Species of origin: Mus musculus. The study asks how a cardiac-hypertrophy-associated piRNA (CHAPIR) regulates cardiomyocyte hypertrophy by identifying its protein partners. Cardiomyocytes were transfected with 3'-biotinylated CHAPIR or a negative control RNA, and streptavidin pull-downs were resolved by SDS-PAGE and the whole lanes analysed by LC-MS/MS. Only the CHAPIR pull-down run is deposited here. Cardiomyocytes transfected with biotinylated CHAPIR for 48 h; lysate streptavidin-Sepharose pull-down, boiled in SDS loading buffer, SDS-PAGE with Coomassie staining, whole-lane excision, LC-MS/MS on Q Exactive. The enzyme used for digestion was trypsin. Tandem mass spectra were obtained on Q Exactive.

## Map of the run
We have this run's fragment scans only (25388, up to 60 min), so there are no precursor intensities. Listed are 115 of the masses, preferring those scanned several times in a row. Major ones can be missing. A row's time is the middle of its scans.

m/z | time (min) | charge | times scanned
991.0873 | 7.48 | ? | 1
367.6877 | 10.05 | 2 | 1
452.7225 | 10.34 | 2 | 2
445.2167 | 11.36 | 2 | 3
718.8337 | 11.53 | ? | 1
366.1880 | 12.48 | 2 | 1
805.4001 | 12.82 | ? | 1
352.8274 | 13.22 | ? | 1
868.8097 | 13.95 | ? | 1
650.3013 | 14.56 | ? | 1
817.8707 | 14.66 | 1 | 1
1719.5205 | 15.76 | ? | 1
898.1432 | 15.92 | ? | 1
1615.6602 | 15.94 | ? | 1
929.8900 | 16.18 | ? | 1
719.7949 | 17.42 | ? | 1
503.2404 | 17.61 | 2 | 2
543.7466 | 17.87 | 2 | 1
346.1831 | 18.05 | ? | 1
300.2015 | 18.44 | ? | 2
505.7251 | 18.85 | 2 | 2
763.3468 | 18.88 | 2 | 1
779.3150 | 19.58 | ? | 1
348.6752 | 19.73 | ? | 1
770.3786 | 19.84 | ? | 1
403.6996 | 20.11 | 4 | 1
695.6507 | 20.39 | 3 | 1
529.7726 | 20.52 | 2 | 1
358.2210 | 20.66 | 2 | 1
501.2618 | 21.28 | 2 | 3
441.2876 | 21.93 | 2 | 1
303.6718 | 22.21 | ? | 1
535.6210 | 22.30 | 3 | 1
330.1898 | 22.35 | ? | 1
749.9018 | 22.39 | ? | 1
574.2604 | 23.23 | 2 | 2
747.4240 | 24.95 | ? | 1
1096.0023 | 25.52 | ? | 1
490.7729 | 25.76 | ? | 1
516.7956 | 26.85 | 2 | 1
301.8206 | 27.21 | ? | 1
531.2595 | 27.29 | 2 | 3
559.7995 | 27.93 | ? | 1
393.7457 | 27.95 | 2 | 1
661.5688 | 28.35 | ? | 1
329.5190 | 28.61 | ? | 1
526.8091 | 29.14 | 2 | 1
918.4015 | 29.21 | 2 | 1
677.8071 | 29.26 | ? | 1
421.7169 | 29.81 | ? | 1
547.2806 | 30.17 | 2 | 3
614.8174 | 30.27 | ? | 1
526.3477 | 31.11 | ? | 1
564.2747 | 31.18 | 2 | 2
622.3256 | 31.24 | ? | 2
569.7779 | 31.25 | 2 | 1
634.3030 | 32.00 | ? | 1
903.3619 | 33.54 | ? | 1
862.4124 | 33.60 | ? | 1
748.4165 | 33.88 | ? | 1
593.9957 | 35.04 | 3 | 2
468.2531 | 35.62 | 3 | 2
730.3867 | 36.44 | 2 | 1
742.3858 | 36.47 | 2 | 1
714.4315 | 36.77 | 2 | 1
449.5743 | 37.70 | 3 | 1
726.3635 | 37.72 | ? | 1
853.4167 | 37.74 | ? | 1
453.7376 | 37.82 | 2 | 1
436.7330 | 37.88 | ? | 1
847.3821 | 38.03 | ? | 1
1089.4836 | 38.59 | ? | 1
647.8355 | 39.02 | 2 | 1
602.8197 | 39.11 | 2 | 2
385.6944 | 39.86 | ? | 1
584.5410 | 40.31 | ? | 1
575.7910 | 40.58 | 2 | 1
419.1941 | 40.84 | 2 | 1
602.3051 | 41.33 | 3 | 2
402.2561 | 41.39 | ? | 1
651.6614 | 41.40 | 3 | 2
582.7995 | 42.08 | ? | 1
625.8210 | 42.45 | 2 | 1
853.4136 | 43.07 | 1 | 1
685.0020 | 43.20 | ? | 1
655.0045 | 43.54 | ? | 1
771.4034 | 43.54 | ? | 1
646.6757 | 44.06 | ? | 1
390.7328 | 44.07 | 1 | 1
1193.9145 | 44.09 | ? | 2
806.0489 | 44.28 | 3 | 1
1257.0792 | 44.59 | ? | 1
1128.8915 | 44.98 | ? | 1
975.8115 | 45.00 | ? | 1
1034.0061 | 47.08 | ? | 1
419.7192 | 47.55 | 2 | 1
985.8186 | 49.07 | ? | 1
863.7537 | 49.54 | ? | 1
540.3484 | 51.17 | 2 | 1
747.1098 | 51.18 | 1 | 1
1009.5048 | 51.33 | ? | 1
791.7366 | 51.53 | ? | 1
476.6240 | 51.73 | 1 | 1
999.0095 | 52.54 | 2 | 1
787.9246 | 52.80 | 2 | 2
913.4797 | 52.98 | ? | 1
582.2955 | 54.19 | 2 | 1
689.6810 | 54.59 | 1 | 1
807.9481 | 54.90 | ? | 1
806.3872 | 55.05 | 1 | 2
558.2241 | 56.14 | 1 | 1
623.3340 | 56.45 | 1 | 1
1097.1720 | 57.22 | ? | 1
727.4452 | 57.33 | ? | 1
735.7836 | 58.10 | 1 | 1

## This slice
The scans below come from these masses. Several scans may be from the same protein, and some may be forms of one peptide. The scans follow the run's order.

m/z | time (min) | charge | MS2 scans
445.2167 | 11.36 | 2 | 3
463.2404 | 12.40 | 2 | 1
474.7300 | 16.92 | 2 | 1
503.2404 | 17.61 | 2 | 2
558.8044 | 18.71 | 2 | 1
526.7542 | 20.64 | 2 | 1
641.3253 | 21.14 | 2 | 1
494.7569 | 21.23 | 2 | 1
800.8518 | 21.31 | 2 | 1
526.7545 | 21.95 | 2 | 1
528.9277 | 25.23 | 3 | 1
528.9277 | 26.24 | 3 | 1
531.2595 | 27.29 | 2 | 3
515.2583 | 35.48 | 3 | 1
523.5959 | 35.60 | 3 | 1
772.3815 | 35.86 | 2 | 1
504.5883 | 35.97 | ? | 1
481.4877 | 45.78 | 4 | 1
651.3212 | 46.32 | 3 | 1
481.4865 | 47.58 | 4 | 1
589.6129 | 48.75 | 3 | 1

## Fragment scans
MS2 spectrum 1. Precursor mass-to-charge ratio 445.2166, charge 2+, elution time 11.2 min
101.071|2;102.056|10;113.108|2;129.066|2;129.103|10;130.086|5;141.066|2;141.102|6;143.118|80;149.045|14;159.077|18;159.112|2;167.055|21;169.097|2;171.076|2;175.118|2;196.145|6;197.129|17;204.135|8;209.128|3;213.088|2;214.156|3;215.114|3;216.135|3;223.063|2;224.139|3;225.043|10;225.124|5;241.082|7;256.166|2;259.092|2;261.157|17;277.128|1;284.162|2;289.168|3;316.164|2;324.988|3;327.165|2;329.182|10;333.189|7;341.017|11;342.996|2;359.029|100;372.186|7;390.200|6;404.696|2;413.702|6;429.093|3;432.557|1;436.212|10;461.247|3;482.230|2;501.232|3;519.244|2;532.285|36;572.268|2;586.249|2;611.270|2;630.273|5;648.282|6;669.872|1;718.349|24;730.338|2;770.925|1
Best hit: QLEEENK (confidence 85%)
Ion assignments: 261.157: y2, 390.200: y3, 519.244: y4, 648.282: y5, 129.103: y1-H2O, 130.086: y1-NH3, 372.186: y3-H2O, 501.232: y4-H2O, 630.273: y5-H2O, 224.139: b2-H2O, 225.124: b2-NH3, 482.230: b4-H2O, 611.270: b5-H2O, 101.071: a1, 214.156: a2, 436.212: precursor-H2O²⁺, 102.056: E immonium

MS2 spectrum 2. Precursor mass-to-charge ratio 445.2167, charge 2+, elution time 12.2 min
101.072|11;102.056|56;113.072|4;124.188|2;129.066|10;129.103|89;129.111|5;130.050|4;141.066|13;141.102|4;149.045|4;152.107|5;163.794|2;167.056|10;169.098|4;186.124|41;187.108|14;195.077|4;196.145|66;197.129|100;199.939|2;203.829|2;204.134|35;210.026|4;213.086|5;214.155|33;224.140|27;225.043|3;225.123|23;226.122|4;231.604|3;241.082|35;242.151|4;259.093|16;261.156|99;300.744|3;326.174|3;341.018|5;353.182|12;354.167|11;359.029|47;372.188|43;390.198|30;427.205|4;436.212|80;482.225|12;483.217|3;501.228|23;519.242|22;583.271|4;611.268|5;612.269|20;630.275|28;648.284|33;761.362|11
Best hit: QLEEEGK[Carbamidomethyl] (confidence 65%); alternatively QLEEENK (confidence 10%)
Ion assignments (first sequence): 204.134: y1, 261.156: y2, 390.198: y3, 519.242: y4, 648.284: y5, 761.362: y6, 242.151: b2, 186.124: y1-H2O, 187.108: y1-NH3, 372.188: y3-H2O, 501.228: y4-H2O, 630.275: y5-H2O, 224.140: b2-H2O, 225.123: b2-NH3, 353.182: b3-H2O, 354.167: b3-NH3, 482.225: b4-H2O, 611.268: b5-H2O, 101.072: a1, 214.155: a2, 436.212: precursor-H2O²⁺, 241.082: int(EE-H2O), 259.093: int(EE), 102.056: E immonium

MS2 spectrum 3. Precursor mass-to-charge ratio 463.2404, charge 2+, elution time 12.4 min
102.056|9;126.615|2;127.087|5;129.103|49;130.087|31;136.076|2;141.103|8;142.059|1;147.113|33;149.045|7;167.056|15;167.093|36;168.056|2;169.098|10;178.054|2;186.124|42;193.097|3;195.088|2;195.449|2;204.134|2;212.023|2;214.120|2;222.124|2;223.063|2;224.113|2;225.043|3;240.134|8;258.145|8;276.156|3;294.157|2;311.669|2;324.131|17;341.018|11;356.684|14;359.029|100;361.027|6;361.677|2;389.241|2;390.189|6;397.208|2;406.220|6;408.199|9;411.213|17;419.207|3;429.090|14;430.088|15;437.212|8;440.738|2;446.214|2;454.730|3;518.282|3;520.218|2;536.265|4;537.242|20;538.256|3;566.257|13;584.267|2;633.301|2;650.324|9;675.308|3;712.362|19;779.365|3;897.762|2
Best hit: NVH[Carbamidomethyl]ELEK (confidence 90%)
Ion assignments: 147.113: y1, 276.156: y2, 389.241: y3, 518.282: y4, 712.362: y5, 356.684: y5²⁺, 406.220: y6²⁺, 214.120: b2, 408.199: b3, 537.242: b4, 650.324: b5, 779.365: b6, 390.189: b6²⁺, 129.103: y1-H2O, 130.087: y1-NH3, 258.145: y2-H2O, 397.208: y6-H2O²⁺, 520.218: b4-NH3, 633.301: b5-NH3, 186.124: a2, 454.730: precursor-NH3²⁺, 419.207: int(H[Carbamidomethyl]EL-H2O), 437.212: int(H[Carbamidomethyl]EL), 566.257: int(H[Carbamidomethyl]ELE), 102.056: E immonium

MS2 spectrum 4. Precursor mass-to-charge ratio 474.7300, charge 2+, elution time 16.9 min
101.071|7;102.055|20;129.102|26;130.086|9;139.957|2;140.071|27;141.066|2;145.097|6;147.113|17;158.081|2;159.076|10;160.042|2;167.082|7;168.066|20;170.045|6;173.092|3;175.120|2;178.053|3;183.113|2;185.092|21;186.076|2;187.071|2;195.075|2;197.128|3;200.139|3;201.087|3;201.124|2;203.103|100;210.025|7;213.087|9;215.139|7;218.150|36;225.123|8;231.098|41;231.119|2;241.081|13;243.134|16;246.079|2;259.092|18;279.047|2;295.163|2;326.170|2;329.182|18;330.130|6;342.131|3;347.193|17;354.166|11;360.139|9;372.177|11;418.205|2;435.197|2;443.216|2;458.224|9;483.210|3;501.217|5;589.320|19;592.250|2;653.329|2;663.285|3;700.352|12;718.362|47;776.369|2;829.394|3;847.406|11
Best hit: TEELEEAK (confidence 99%)
Ion assignments: 147.113: y1, 218.150: y2, 347.193: y3, 589.320: y5, 295.163: y5²⁺, 718.362: y6, 847.406: y7, 231.098: b2, 360.139: b3, 129.102: y1-H2O, 130.086: y1-NH3, 200.139: y2-H2O, 201.124: y2-NH3, 329.182: y3-H2O, 458.224: y4-H2O, 700.352: y6-H2O, 829.394: y7-H2O, 213.087: b2-H2O, 342.131: b3-H2O, 203.103: a2, 173.092: int(EA-CO), 201.087: int(EA), 215.139: int(EL-CO), 225.123: int(EL-H2O), 241.081: int(EE-H2O), 243.134: int(EL), 259.092: int(EE), 330.130: int(EEA), 354.166: int(EEL-H2O), 372.177: int(EEL), 443.216: int(LEEA), 501.217: int(EELE), 102.055: E immonium

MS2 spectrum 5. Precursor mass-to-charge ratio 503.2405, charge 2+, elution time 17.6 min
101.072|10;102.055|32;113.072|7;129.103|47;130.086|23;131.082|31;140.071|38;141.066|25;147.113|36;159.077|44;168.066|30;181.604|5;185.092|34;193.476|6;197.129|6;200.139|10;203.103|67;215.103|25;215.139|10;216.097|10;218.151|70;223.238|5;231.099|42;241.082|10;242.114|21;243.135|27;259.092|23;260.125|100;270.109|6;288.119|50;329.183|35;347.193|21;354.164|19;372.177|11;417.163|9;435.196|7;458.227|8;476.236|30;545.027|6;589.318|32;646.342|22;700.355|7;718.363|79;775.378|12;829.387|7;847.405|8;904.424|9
Against scan 4, this peptide measures about 57.02 Da heavier. Shared peaks include scan 4's y1, y2, y3, y5, y6 and y7. Moved by the same mass: scan 4's b2 to 288.119, b3 to 417.163.
Best hit: [Carbamidomethyl]-TEELEEAK (confidence 80%)
Ion assignments: 147.113: y1, 218.151: y2, 347.193: y3, 476.236: y4, 589.318: y5, 718.363: y6, 847.405: y7, 159.077: b1, 288.119: b2, 417.163: b3, 129.103: y1-H2O, 130.086: y1-NH3, 200.139: y2-H2O, 329.183: y3-H2O, 458.227: y4-H2O, 700.355: y6-H2O, 829.387: y7-H2O, 270.109: b2-H2O, 131.082: a1, 260.125: a2, 215.139: int(EL-CO), 231.099: int(EE-CO), 241.082: int(EE-H2O), 243.135: int(EL), 259.092: int(EE), 354.164: int(EEL-H2O), 372.177: int(EEL), 102.055: E immonium

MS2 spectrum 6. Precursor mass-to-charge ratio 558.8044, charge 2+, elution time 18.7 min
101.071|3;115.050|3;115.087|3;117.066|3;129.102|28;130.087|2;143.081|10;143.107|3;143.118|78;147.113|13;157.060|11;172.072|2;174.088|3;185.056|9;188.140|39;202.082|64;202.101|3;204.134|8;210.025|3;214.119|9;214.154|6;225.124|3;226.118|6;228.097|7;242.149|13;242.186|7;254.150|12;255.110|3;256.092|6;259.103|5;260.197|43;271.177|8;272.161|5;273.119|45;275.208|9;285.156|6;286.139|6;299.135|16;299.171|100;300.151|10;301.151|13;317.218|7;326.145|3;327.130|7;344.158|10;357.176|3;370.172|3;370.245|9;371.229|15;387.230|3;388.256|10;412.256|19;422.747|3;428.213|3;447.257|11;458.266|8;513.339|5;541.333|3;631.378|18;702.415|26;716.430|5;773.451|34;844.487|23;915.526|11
Best hit: SNAAAAALD[Carbamidomethyl]KK (confidence 75%)
Ion assignments: 147.113: y1, 275.208: y2, 447.257: y3, 631.378: y5, 702.415: y6, 773.451: y7, 387.230: y7²⁺, 844.487: y8, 422.747: y8²⁺, 915.526: y9, 458.266: y9²⁺, 202.082: b2, 273.119: b3, 344.158: b4, 129.102: y1-H2O, 130.087: y1-NH3, 185.056: b2-NH3, 255.110: b3-H2O, 256.092: b3-NH3, 326.145: b4-H2O, 327.130: b4-NH3, 174.088: a2, 214.119: int(AAA), 285.156: int(AAAA), 357.176: int(ALD[Carbamidomethyl]), 428.213: int(AALD[Carbamidomethyl])

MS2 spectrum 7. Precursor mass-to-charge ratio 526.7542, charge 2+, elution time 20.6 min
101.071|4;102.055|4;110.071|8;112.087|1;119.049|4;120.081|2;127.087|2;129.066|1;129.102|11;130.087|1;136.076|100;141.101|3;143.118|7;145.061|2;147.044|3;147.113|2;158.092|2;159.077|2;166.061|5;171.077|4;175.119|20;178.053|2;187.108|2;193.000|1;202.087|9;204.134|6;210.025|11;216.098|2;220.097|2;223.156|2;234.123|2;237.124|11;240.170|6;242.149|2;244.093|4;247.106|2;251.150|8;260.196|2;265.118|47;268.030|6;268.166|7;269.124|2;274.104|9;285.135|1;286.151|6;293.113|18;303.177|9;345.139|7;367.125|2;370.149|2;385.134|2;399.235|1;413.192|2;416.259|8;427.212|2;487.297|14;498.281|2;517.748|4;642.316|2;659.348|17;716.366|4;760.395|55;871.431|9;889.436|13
Best hit: YETD[Carbamidomethyl]AIQR (confidence 90%)
Ion assignments: 175.119: y1, 303.177: y2, 416.259: y3, 487.297: y4, 659.348: y5, 760.395: y6, 889.436: y7, 293.113: b2, 158.092: y1-NH3, 286.151: y2-NH3, 399.235: y3-NH3, 642.316: y5-NH3, 871.431: y7-H2O, 265.118: a2, 517.748: precursor-H2O²⁺, 216.098: int(D[Carbamidomethyl]A-CO), 242.149: int(IQ), 244.093: int(D[Carbamidomethyl]A), 274.104: int(TD[Carbamidomethyl]), 345.139: int(TD[Carbamidomethyl]A), 101.071: Q immonium, 102.055: E immonium, 112.087: R-NH3 immonium, 136.076: Y immonium

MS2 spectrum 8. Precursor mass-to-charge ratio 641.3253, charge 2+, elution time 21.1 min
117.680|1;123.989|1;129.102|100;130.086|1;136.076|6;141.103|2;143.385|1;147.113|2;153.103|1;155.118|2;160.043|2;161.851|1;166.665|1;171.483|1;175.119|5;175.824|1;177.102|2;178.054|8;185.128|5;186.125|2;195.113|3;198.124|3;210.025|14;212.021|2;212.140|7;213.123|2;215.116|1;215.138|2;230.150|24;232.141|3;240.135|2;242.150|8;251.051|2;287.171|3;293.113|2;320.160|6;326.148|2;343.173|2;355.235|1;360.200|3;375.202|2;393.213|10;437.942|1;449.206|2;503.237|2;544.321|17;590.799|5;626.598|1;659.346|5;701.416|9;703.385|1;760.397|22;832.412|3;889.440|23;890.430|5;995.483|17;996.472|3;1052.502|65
Best hit: no peptide assigned

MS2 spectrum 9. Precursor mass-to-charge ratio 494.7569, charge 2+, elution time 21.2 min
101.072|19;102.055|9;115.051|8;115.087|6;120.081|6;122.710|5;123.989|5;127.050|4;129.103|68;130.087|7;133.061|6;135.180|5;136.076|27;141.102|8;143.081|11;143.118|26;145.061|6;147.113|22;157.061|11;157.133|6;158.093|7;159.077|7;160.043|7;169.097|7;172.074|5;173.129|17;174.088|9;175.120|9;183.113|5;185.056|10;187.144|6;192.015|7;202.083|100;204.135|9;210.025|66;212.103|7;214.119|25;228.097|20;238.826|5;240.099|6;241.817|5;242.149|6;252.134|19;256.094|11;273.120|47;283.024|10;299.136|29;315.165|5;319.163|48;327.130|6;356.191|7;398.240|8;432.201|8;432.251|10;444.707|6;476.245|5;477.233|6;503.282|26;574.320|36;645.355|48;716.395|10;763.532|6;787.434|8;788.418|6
Best hit: SNAAAAALD[Carbamidomethyl]K (confidence 75%)
Ion assignments: 147.113: y1, 319.163: y2, 503.282: y4, 574.320: y5, 645.355: y6, 716.395: y7, 787.434: y8, 202.083: b2, 273.120: b3, 129.103: y1-H2O, 130.087: y1-NH3, 185.056: b2-NH3, 256.094: b3-NH3, 327.130: b4-NH3, 174.088: a2, 115.087: int(AA-CO), 143.081: int(AA), 214.119: int(AAA)

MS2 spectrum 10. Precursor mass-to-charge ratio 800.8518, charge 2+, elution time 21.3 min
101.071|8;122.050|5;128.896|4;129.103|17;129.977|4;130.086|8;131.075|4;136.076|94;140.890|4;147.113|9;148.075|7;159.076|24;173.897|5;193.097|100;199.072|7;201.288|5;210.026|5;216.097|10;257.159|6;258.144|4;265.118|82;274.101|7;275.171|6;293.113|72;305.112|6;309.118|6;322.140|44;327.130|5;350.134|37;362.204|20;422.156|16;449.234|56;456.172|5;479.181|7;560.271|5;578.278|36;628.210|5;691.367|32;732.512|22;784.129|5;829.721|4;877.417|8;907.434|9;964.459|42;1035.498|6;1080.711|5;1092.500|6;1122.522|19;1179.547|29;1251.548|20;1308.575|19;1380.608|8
Best hit: no reliable match

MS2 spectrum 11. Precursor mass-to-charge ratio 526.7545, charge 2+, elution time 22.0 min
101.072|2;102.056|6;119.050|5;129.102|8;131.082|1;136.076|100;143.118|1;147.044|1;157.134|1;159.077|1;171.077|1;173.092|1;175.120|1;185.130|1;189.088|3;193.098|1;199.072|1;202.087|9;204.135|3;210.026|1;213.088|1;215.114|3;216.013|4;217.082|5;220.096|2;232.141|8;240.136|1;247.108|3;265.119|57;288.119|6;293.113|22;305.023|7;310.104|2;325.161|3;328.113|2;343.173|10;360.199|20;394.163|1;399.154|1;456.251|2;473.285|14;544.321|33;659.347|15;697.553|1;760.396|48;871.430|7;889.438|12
Best hit: no confident match

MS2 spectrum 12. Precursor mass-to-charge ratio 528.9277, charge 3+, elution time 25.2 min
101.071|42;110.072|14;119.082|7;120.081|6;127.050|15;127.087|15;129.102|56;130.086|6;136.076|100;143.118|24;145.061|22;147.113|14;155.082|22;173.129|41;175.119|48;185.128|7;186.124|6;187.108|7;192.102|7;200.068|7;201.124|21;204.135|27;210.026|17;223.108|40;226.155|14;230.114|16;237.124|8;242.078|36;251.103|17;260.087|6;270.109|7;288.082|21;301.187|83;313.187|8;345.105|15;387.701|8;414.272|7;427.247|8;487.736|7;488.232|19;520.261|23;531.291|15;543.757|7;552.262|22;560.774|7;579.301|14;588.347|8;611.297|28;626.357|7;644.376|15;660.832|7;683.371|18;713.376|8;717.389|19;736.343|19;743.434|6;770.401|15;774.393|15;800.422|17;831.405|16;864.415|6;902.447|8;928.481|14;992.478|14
Best hit: LSYTQQM[Oxidation]ED[Carbamidomethyl]LKR (confidence 60%); alternatively LSYTQQM[Oxidation]EDLK[Carbamidomethyl]R (confidence 15%)
Ion assignments (first sequence): 175.119: y1, 588.347: y4, 717.389: y5, 864.415: y6, 992.478: y7, 560.774: y8²⁺, 611.297: y9²⁺, 736.343: y11²⁺, 201.124: b2, 800.422: y6-CH4SO, 928.481: y7-CH4SO, 487.736: y7-H2O²⁺, 488.232: y7-NH3²⁺, 552.262: y8-NH3²⁺, 579.301: y9-CH4SO²⁺, 173.129: a2, 101.071: Q immonium, 136.076: Y immonium

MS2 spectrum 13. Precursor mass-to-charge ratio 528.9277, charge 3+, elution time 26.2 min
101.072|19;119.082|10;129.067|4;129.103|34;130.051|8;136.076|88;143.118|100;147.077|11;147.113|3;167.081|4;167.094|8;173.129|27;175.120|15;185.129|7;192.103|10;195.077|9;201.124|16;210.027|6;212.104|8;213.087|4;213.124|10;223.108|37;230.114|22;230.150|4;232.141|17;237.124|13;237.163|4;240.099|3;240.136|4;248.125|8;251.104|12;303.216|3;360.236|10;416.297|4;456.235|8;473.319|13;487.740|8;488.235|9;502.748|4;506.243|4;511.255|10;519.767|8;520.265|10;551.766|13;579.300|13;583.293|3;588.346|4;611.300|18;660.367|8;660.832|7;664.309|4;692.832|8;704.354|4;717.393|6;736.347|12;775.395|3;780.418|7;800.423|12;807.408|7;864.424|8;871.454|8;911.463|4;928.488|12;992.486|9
Best hit: LSYTQQM[Oxidation]EDLK[Carbamidomethyl]R (confidence 65%); alternatively LSYTQQM[Oxidation]ED[Carbamidomethyl]LKR (confidence 5%)
Ion assignments (first sequence): 175.120: y1, 360.236: y2, 473.319: y3, 237.163: y3²⁺, 588.346: y4, 717.393: y5, 864.424: y6, 992.486: y7, 611.300: y9²⁺, 692.832: y10²⁺, 736.347: y11²⁺, 201.124: b2, 800.423: y6-CH4SO, 928.488: y7-CH4SO, 487.740: y7-H2O²⁺, 488.235: y7-NH3²⁺, 551.766: y8-H2O²⁺, 579.300: y9-CH4SO²⁺, 660.832: y10-CH4SO²⁺, 173.129: a2, 101.072: Q immonium, 136.076: Y immonium

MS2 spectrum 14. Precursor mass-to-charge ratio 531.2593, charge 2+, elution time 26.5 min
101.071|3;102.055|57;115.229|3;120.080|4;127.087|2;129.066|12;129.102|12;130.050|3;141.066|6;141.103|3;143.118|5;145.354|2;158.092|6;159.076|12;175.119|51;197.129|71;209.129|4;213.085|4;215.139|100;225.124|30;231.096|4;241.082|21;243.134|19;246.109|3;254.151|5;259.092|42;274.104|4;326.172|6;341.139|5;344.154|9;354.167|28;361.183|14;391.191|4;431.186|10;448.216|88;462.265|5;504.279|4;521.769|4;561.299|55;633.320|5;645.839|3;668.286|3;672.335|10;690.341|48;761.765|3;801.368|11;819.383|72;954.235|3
Best hit: ELEEISE[Carbamidomethyl]R (confidence 35%); alternatively ELEELSE[Carbamidomethyl]R (confidence 35%)
Ion assignments (first sequence): 175.119: y1, 361.183: y2, 448.216: y3, 561.299: y4, 690.341: y5, 819.383: y6, 243.134: b2, 158.092: y1-NH3, 344.154: y2-NH3, 431.186: y3-NH3, 672.335: y5-H2O, 801.368: y6-H2O, 225.124: b2-H2O, 354.167: b3-H2O, 102.055: a1, 215.139: a2, 231.096: int(EE-CO), 241.082: int(EE-H2O), 246.109: int(SE[Carbamidomethyl]-CO), 259.092: int(EE), 274.104: int(SE[Carbamidomethyl])

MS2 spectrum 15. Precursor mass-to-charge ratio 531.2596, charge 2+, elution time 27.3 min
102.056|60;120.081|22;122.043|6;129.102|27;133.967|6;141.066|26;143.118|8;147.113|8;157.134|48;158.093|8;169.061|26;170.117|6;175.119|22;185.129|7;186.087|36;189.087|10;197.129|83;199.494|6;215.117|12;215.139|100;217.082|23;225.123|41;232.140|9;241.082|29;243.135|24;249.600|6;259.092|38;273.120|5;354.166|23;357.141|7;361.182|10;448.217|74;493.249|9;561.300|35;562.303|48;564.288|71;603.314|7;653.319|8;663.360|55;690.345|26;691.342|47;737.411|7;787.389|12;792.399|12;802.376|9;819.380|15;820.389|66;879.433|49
Best hit: ELEEISE[Carbamidomethyl]R (confidence 35%); alternatively ELEELSE[Carbamidomethyl]R (confidence 35%)
Ion assignments (first sequence): 175.119: y1, 361.182: y2, 448.217: y3, 561.300: y4, 690.345: y5, 819.380: y6, 243.135: b2, 158.093: y1-NH3, 225.123: b2-H2O, 354.166: b3-H2O, 102.056: a1, 215.139: a2

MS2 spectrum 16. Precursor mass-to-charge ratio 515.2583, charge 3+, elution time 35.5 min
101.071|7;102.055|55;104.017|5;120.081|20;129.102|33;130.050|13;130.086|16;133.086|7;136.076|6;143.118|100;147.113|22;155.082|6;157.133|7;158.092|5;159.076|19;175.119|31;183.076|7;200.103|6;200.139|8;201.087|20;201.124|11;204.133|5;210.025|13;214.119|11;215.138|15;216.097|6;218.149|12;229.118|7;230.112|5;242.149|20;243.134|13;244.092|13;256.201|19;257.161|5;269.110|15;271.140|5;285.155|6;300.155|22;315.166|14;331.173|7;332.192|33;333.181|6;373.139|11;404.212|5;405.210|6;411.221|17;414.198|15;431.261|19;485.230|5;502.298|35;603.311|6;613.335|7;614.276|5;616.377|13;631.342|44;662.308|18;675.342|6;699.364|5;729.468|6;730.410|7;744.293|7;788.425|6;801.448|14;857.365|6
Best hit: LQD[Carbamidomethyl]AEEAVEAVNAK (confidence 75%); alternatively [Carbamidomethyl]-LQDAEEAVEAVNAK (confidence 10%)
Ion assignments (first sequence): 147.113: y1, 218.149: y2, 332.192: y3, 431.261: y4, 502.298: y5, 631.342: y6, 730.410: y7, 801.448: y8, 242.149: b2, 414.198: b3, 485.230: b4, 614.276: b5, 129.102: y1-H2O, 130.086: y1-NH3, 200.139: y2-H2O, 201.124: y2-NH3, 315.166: y3-NH3, 613.335: y6-H2O, 285.155: int(AVN), 300.155: int(EAV), 101.071: Q immonium, 102.055: E immonium

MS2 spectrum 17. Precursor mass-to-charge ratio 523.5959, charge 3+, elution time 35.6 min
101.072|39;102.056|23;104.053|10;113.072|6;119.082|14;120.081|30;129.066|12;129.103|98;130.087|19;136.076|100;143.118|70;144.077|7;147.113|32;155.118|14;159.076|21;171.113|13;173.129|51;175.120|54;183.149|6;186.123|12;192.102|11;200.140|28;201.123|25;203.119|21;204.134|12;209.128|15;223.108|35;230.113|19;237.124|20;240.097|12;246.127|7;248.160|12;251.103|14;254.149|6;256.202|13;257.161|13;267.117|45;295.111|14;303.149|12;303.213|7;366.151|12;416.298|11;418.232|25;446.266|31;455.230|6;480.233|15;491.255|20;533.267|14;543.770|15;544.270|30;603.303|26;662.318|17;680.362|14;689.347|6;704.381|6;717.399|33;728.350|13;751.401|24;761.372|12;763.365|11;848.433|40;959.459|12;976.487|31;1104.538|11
Best hit: LSYTQQMED[Carbamidomethyl]LKR (confidence 45%); alternatively LSYTQQME[Carbamidomethyl]DLKR (confidence 30%)
Ion assignments (first sequence): 175.120: y1, 303.213: y2, 416.298: y3, 717.399: y5, 848.433: y6, 976.487: y7, 1104.538: y8, 603.303: y9²⁺, 728.350: y11²⁺, 201.123: b2, 200.140: y3-NH3²⁺, 959.459: y7-NH3, 480.233: y7-NH3²⁺, 543.770: y8-H2O²⁺, 544.270: y8-NH3²⁺, 173.129: a2, 101.072: Q immonium, 102.056: E immonium, 104.053: M immonium, 136.076: Y immonium

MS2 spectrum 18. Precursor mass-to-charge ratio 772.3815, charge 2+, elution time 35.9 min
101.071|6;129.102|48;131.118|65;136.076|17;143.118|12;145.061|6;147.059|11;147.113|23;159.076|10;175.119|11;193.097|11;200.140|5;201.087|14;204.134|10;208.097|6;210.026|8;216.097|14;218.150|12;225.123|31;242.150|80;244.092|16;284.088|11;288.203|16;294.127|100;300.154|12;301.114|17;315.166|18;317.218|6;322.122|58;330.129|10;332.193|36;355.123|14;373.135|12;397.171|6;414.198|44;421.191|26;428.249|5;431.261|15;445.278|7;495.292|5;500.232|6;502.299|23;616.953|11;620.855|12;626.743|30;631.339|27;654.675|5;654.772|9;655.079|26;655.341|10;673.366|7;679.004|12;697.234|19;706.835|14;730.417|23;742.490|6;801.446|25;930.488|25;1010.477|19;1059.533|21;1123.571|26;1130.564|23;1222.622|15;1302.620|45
Best hit: LQD[Carbamidomethyl]AEEAVEAVNAK (confidence 90%)
Ion assignments: 147.113: y1, 218.150: y2, 332.193: y3, 431.261: y4, 502.299: y5, 631.339: y6, 730.417: y7, 801.446: y8, 930.488: y9, 1059.533: y10, 1130.564: y11, 1302.620: y12, 242.150: b2, 414.198: b3, 129.102: y1-H2O, 200.140: y2-H2O, 315.166: y3-NH3, 706.835: y13-H2O²⁺, 225.123: b2-NH3, 397.171: b3-NH3, 300.154: int(EAV), 330.129: int(AEE), 355.123: int(D[Carbamidomethyl]AE-H2O), 373.135: int(D[Carbamidomethyl]AE), 101.071: Q immonium

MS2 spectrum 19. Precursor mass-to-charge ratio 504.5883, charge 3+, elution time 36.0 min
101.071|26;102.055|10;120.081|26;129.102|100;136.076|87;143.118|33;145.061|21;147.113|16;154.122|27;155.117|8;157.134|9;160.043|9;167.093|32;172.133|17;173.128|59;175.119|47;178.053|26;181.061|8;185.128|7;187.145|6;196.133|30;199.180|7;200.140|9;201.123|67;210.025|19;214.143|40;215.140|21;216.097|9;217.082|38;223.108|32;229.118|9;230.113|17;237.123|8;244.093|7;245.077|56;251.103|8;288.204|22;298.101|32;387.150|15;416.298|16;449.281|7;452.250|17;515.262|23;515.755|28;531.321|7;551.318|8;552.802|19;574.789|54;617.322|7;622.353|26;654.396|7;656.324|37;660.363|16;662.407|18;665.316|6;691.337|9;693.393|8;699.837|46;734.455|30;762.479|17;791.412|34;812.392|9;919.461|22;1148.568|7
Best hit: LSYTQQMEDLKR (confidence 99%)
Ion assignments: 175.119: y1, 416.298: y3, 531.321: y4, 660.363: y5, 791.412: y6, 919.461: y7, 1148.568: y9, 574.789: y9²⁺, 656.324: y10²⁺, 699.837: y11²⁺, 201.123: b2, 200.140: y3-NH3²⁺, 515.262: y8-H2O²⁺, 515.755: y8-NH3²⁺, 173.128: a2, 101.071: Q immonium, 102.055: E immonium, 136.076: Y immonium

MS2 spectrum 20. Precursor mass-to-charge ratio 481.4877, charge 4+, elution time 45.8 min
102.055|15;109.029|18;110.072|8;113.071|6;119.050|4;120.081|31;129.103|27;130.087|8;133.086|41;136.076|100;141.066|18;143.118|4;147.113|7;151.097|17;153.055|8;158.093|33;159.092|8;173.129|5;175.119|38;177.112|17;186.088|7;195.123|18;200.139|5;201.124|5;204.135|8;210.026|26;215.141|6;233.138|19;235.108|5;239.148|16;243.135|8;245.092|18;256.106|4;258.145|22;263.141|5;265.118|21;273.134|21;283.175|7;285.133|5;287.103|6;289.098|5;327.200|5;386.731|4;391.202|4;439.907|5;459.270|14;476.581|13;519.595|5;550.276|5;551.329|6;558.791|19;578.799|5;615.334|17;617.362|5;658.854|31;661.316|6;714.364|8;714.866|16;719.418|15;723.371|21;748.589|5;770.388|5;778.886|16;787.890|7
Best hit: NAYEESLEH[Carbamidomethyl]LETFKR (confidence 30%); alternatively NAYEESLE[Carbamidomethyl]HLETFKR (confidence 20%); alternatively NAYEESLEHLE[Carbamidomethyl]TFKR (confidence 20%)
Ion assignments (first sequence): 175.119: y1, 551.329: y4, 558.791: y8²⁺, 615.334: y9²⁺, 658.854: y10²⁺, 723.371: y11²⁺, 787.890: y12²⁺, 186.088: b2, 550.276: y8-NH3²⁺, 714.364: y11-H2O²⁺, 714.866: y11-NH3²⁺, 778.886: y12-H2O²⁺, 158.093: a2, 173.129: int(SL-CO), 201.124: int(SL), 235.108: int(AY), 243.135: int(LE), 102.055: E immonium, 110.072: H immonium, 120.081: F immonium, 136.076: Y immonium

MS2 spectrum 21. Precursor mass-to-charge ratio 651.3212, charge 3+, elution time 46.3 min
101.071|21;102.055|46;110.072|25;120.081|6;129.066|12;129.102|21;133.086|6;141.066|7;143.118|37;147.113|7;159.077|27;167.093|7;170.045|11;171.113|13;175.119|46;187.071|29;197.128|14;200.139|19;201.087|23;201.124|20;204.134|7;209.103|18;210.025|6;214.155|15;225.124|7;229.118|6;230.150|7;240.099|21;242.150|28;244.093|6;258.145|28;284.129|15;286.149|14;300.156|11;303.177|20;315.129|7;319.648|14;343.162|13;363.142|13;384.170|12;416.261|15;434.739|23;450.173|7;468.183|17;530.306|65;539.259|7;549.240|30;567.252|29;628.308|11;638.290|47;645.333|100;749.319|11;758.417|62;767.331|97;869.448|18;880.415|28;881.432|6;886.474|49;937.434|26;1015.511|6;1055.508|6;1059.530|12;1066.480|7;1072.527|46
Best hit: HAD[Carbamidomethyl]SVAELGEQIDNLQR (confidence 70%)
Ion assignments: 175.119: y1, 303.177: y2, 416.261: y3, 530.306: y4, 645.333: y5, 758.417: y6, 886.474: y7, 1015.511: y8, 209.103: b2, 468.183: b4, 567.252: b5, 284.129: b5²⁺, 638.290: b6, 319.648: b6²⁺, 767.331: b7, 384.170: b7²⁺, 880.415: b8, 937.434: b9, 1066.480: b10, 286.149: y2-NH3, 628.308: y5-NH3, 869.448: y7-NH3, 434.739: y7-H2O²⁺, 1055.508: y9-NH3, 363.142: b3-H2O, 450.173: b4-H2O, 549.240: b5-H2O, 749.319: b7-H2O, 539.259: a5, 143.118: int(VA-CO), 159.077: int(GE-CO), 171.113: int(VA), 187.071: int(GE), 201.087: int(AE), 201.124: int(ID-CO), 214.155: int(QI-CO), 229.118: int(ID), 242.150: int(QI), 244.093: int(AD[Carbamidomethyl]), 258.145: int(SVA), 300.156: int(VAE), 315.129: int(GEQ), 343.162: int(IDN), 101.071: Q immonium, 102.055: E immonium, 110.072: H immonium

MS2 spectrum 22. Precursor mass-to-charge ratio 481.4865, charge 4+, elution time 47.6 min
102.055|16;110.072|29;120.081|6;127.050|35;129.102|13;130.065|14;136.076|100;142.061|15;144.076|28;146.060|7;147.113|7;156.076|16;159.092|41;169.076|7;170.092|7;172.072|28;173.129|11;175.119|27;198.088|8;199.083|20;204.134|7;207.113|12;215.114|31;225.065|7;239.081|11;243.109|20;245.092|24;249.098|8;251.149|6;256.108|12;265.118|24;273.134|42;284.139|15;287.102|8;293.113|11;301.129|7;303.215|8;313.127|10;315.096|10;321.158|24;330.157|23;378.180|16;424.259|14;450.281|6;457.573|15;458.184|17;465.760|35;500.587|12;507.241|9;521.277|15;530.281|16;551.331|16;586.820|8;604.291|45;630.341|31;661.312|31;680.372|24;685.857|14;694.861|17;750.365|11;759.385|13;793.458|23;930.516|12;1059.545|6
Best hit: [Carbamidomethyl]-NAYEESLEHLETFKR (confidence 85%)
Ion assignments: 175.119: y1, 303.215: y2, 450.281: y3, 551.331: y4, 680.372: y5, 793.458: y6, 930.516: y7, 465.760: y7²⁺, 530.281: y8²⁺, 586.820: y9²⁺, 630.341: y10²⁺, 694.861: y11²⁺, 759.385: y12²⁺, 172.072: b1, 243.109: b2, 521.277: y8-H2O²⁺, 685.857: y11-H2O²⁺, 144.076: a1, 215.114: a2, 378.180: a3, 251.149: int(HL), 265.118: int(YE-CO), 293.113: int(YE), 102.055: E immonium, 110.072: H immonium, 120.081: F immonium, 136.076: Y immonium

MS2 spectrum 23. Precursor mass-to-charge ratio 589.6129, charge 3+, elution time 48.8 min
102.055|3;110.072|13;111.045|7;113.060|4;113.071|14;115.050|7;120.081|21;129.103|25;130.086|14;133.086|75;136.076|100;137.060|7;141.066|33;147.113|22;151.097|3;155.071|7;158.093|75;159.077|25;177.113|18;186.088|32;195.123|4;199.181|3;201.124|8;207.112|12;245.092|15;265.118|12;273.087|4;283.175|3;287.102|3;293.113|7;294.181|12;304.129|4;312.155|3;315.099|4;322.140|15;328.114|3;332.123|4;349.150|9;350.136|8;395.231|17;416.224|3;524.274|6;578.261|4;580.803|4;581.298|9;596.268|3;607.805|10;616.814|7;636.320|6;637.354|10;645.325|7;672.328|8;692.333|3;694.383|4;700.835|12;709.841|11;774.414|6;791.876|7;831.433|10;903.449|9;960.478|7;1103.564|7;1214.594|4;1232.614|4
Best hit: NAYE[Carbamidomethyl]ESLEHLETFK (confidence 35%); alternatively NAYEESLEH[Carbamidomethyl]LETFK (confidence 25%); alternatively NAYEESLEHLE[Carbamidomethyl]TFK (confidence 5%)
Ion assignments (first sequence): 147.113: y1, 294.181: y2, 395.231: y3, 524.274: y4, 637.354: y5, 774.414: y6, 903.449: y7, 1103.564: y9, 1232.614: y10, 616.814: y10²⁺, 709.841: y11²⁺, 186.088: b2, 349.150: b3, 129.103: y1-H2O, 130.086: y1-NH3, 1214.594: y10-H2O, 607.805: y10-H2O²⁺, 700.835: y11-H2O²⁺, 332.123: b3-NH3, 158.093: a2, 201.124: int(SL), 322.140: int(YE[Carbamidomethyl]-CO), 350.136: int(YE[Carbamidomethyl]), 102.055: E immonium, 110.072: H immonium, 120.081: F immonium, 136.076: Y immonium

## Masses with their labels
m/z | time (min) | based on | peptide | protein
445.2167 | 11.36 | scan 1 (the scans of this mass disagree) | QLEEENK | -
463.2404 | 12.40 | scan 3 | NVH[Carbamidomethyl]ELEK | Myh6 (or a close relative)
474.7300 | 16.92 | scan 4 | TEELEEAK | Myh6 (or a close relative)
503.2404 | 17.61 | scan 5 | [Carbamidomethyl]-TEELEEAK (uncertain) | Myh6 (or a close relative), if the peptide is right
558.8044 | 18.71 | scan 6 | SNAAAAALD[Carbamidomethyl]KK (uncertain) | Myh6 (or a close relative), if the peptide is right
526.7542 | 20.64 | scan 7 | YETD[Carbamidomethyl]AIQR | Myh6 (or a close relative)
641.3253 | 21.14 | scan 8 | unlabelled | -
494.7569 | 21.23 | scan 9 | SNAAAAALD[Carbamidomethyl]K (uncertain) | Myh6 (or a close relative), if the peptide is right
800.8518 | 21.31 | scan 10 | unlabelled | -
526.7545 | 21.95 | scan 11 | unlabelled | -
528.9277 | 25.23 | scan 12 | LSYTQQM[Oxidation]ED[Carbamidomethyl]LKR (uncertain) | Myh6, if the peptide is right
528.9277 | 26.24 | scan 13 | LSYTQQM[Oxidation]EDLK[Carbamidomethyl]R (uncertain) | Myh6, if the peptide is right
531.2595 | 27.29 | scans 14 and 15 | ELEEISE[Carbamidomethyl]R (only a guess) | Myh6 (or a close relative), if the peptide is right
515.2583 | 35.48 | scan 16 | LQD[Carbamidomethyl]AEEAVEAVNAK (site uncertain) | Myh6 (or a close relative)
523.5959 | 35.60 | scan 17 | LSYTQQMED[Carbamidomethyl]LKR (only a guess) | Myh6, if the peptide is right
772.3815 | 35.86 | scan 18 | LQD[Carbamidomethyl]AEEAVEAVNAK | Myh6 (or a close relative)
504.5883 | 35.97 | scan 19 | LSYTQQMEDLKR | Myh6
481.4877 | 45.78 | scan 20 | NAYEESLEH[Carbamidomethyl]LETFKR (only a guess) | Myh6 (or a close relative), if the peptide is right
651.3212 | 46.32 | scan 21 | HAD[Carbamidomethyl]SVAELGEQIDNLQR (uncertain) | Myh6 (or a close relative), if the peptide is right
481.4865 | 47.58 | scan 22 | [Carbamidomethyl]-NAYEESLEHLETFKR | Myh6 (or a close relative)
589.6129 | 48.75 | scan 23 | NAYE[Carbamidomethyl]ESLEHLETFK (only a guess) | Myh6 (or a close relative), if the peptide is right

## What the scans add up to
- Scans 3, 4, 7, 16, 18, 19 and 22: 6 peptides of Myosin-6 (Myh6, Q02566). These scans cover residues 1308-1319, 1377-1392, 1399-1412, 1488-1502 and 1524-1530 of its 1938 residues. 5 of the peptides could also come from a close relative. Scans 2, 5, 6, 9, 12, 13, 14, 15, 17, 20, 21 and 23 may belong here too.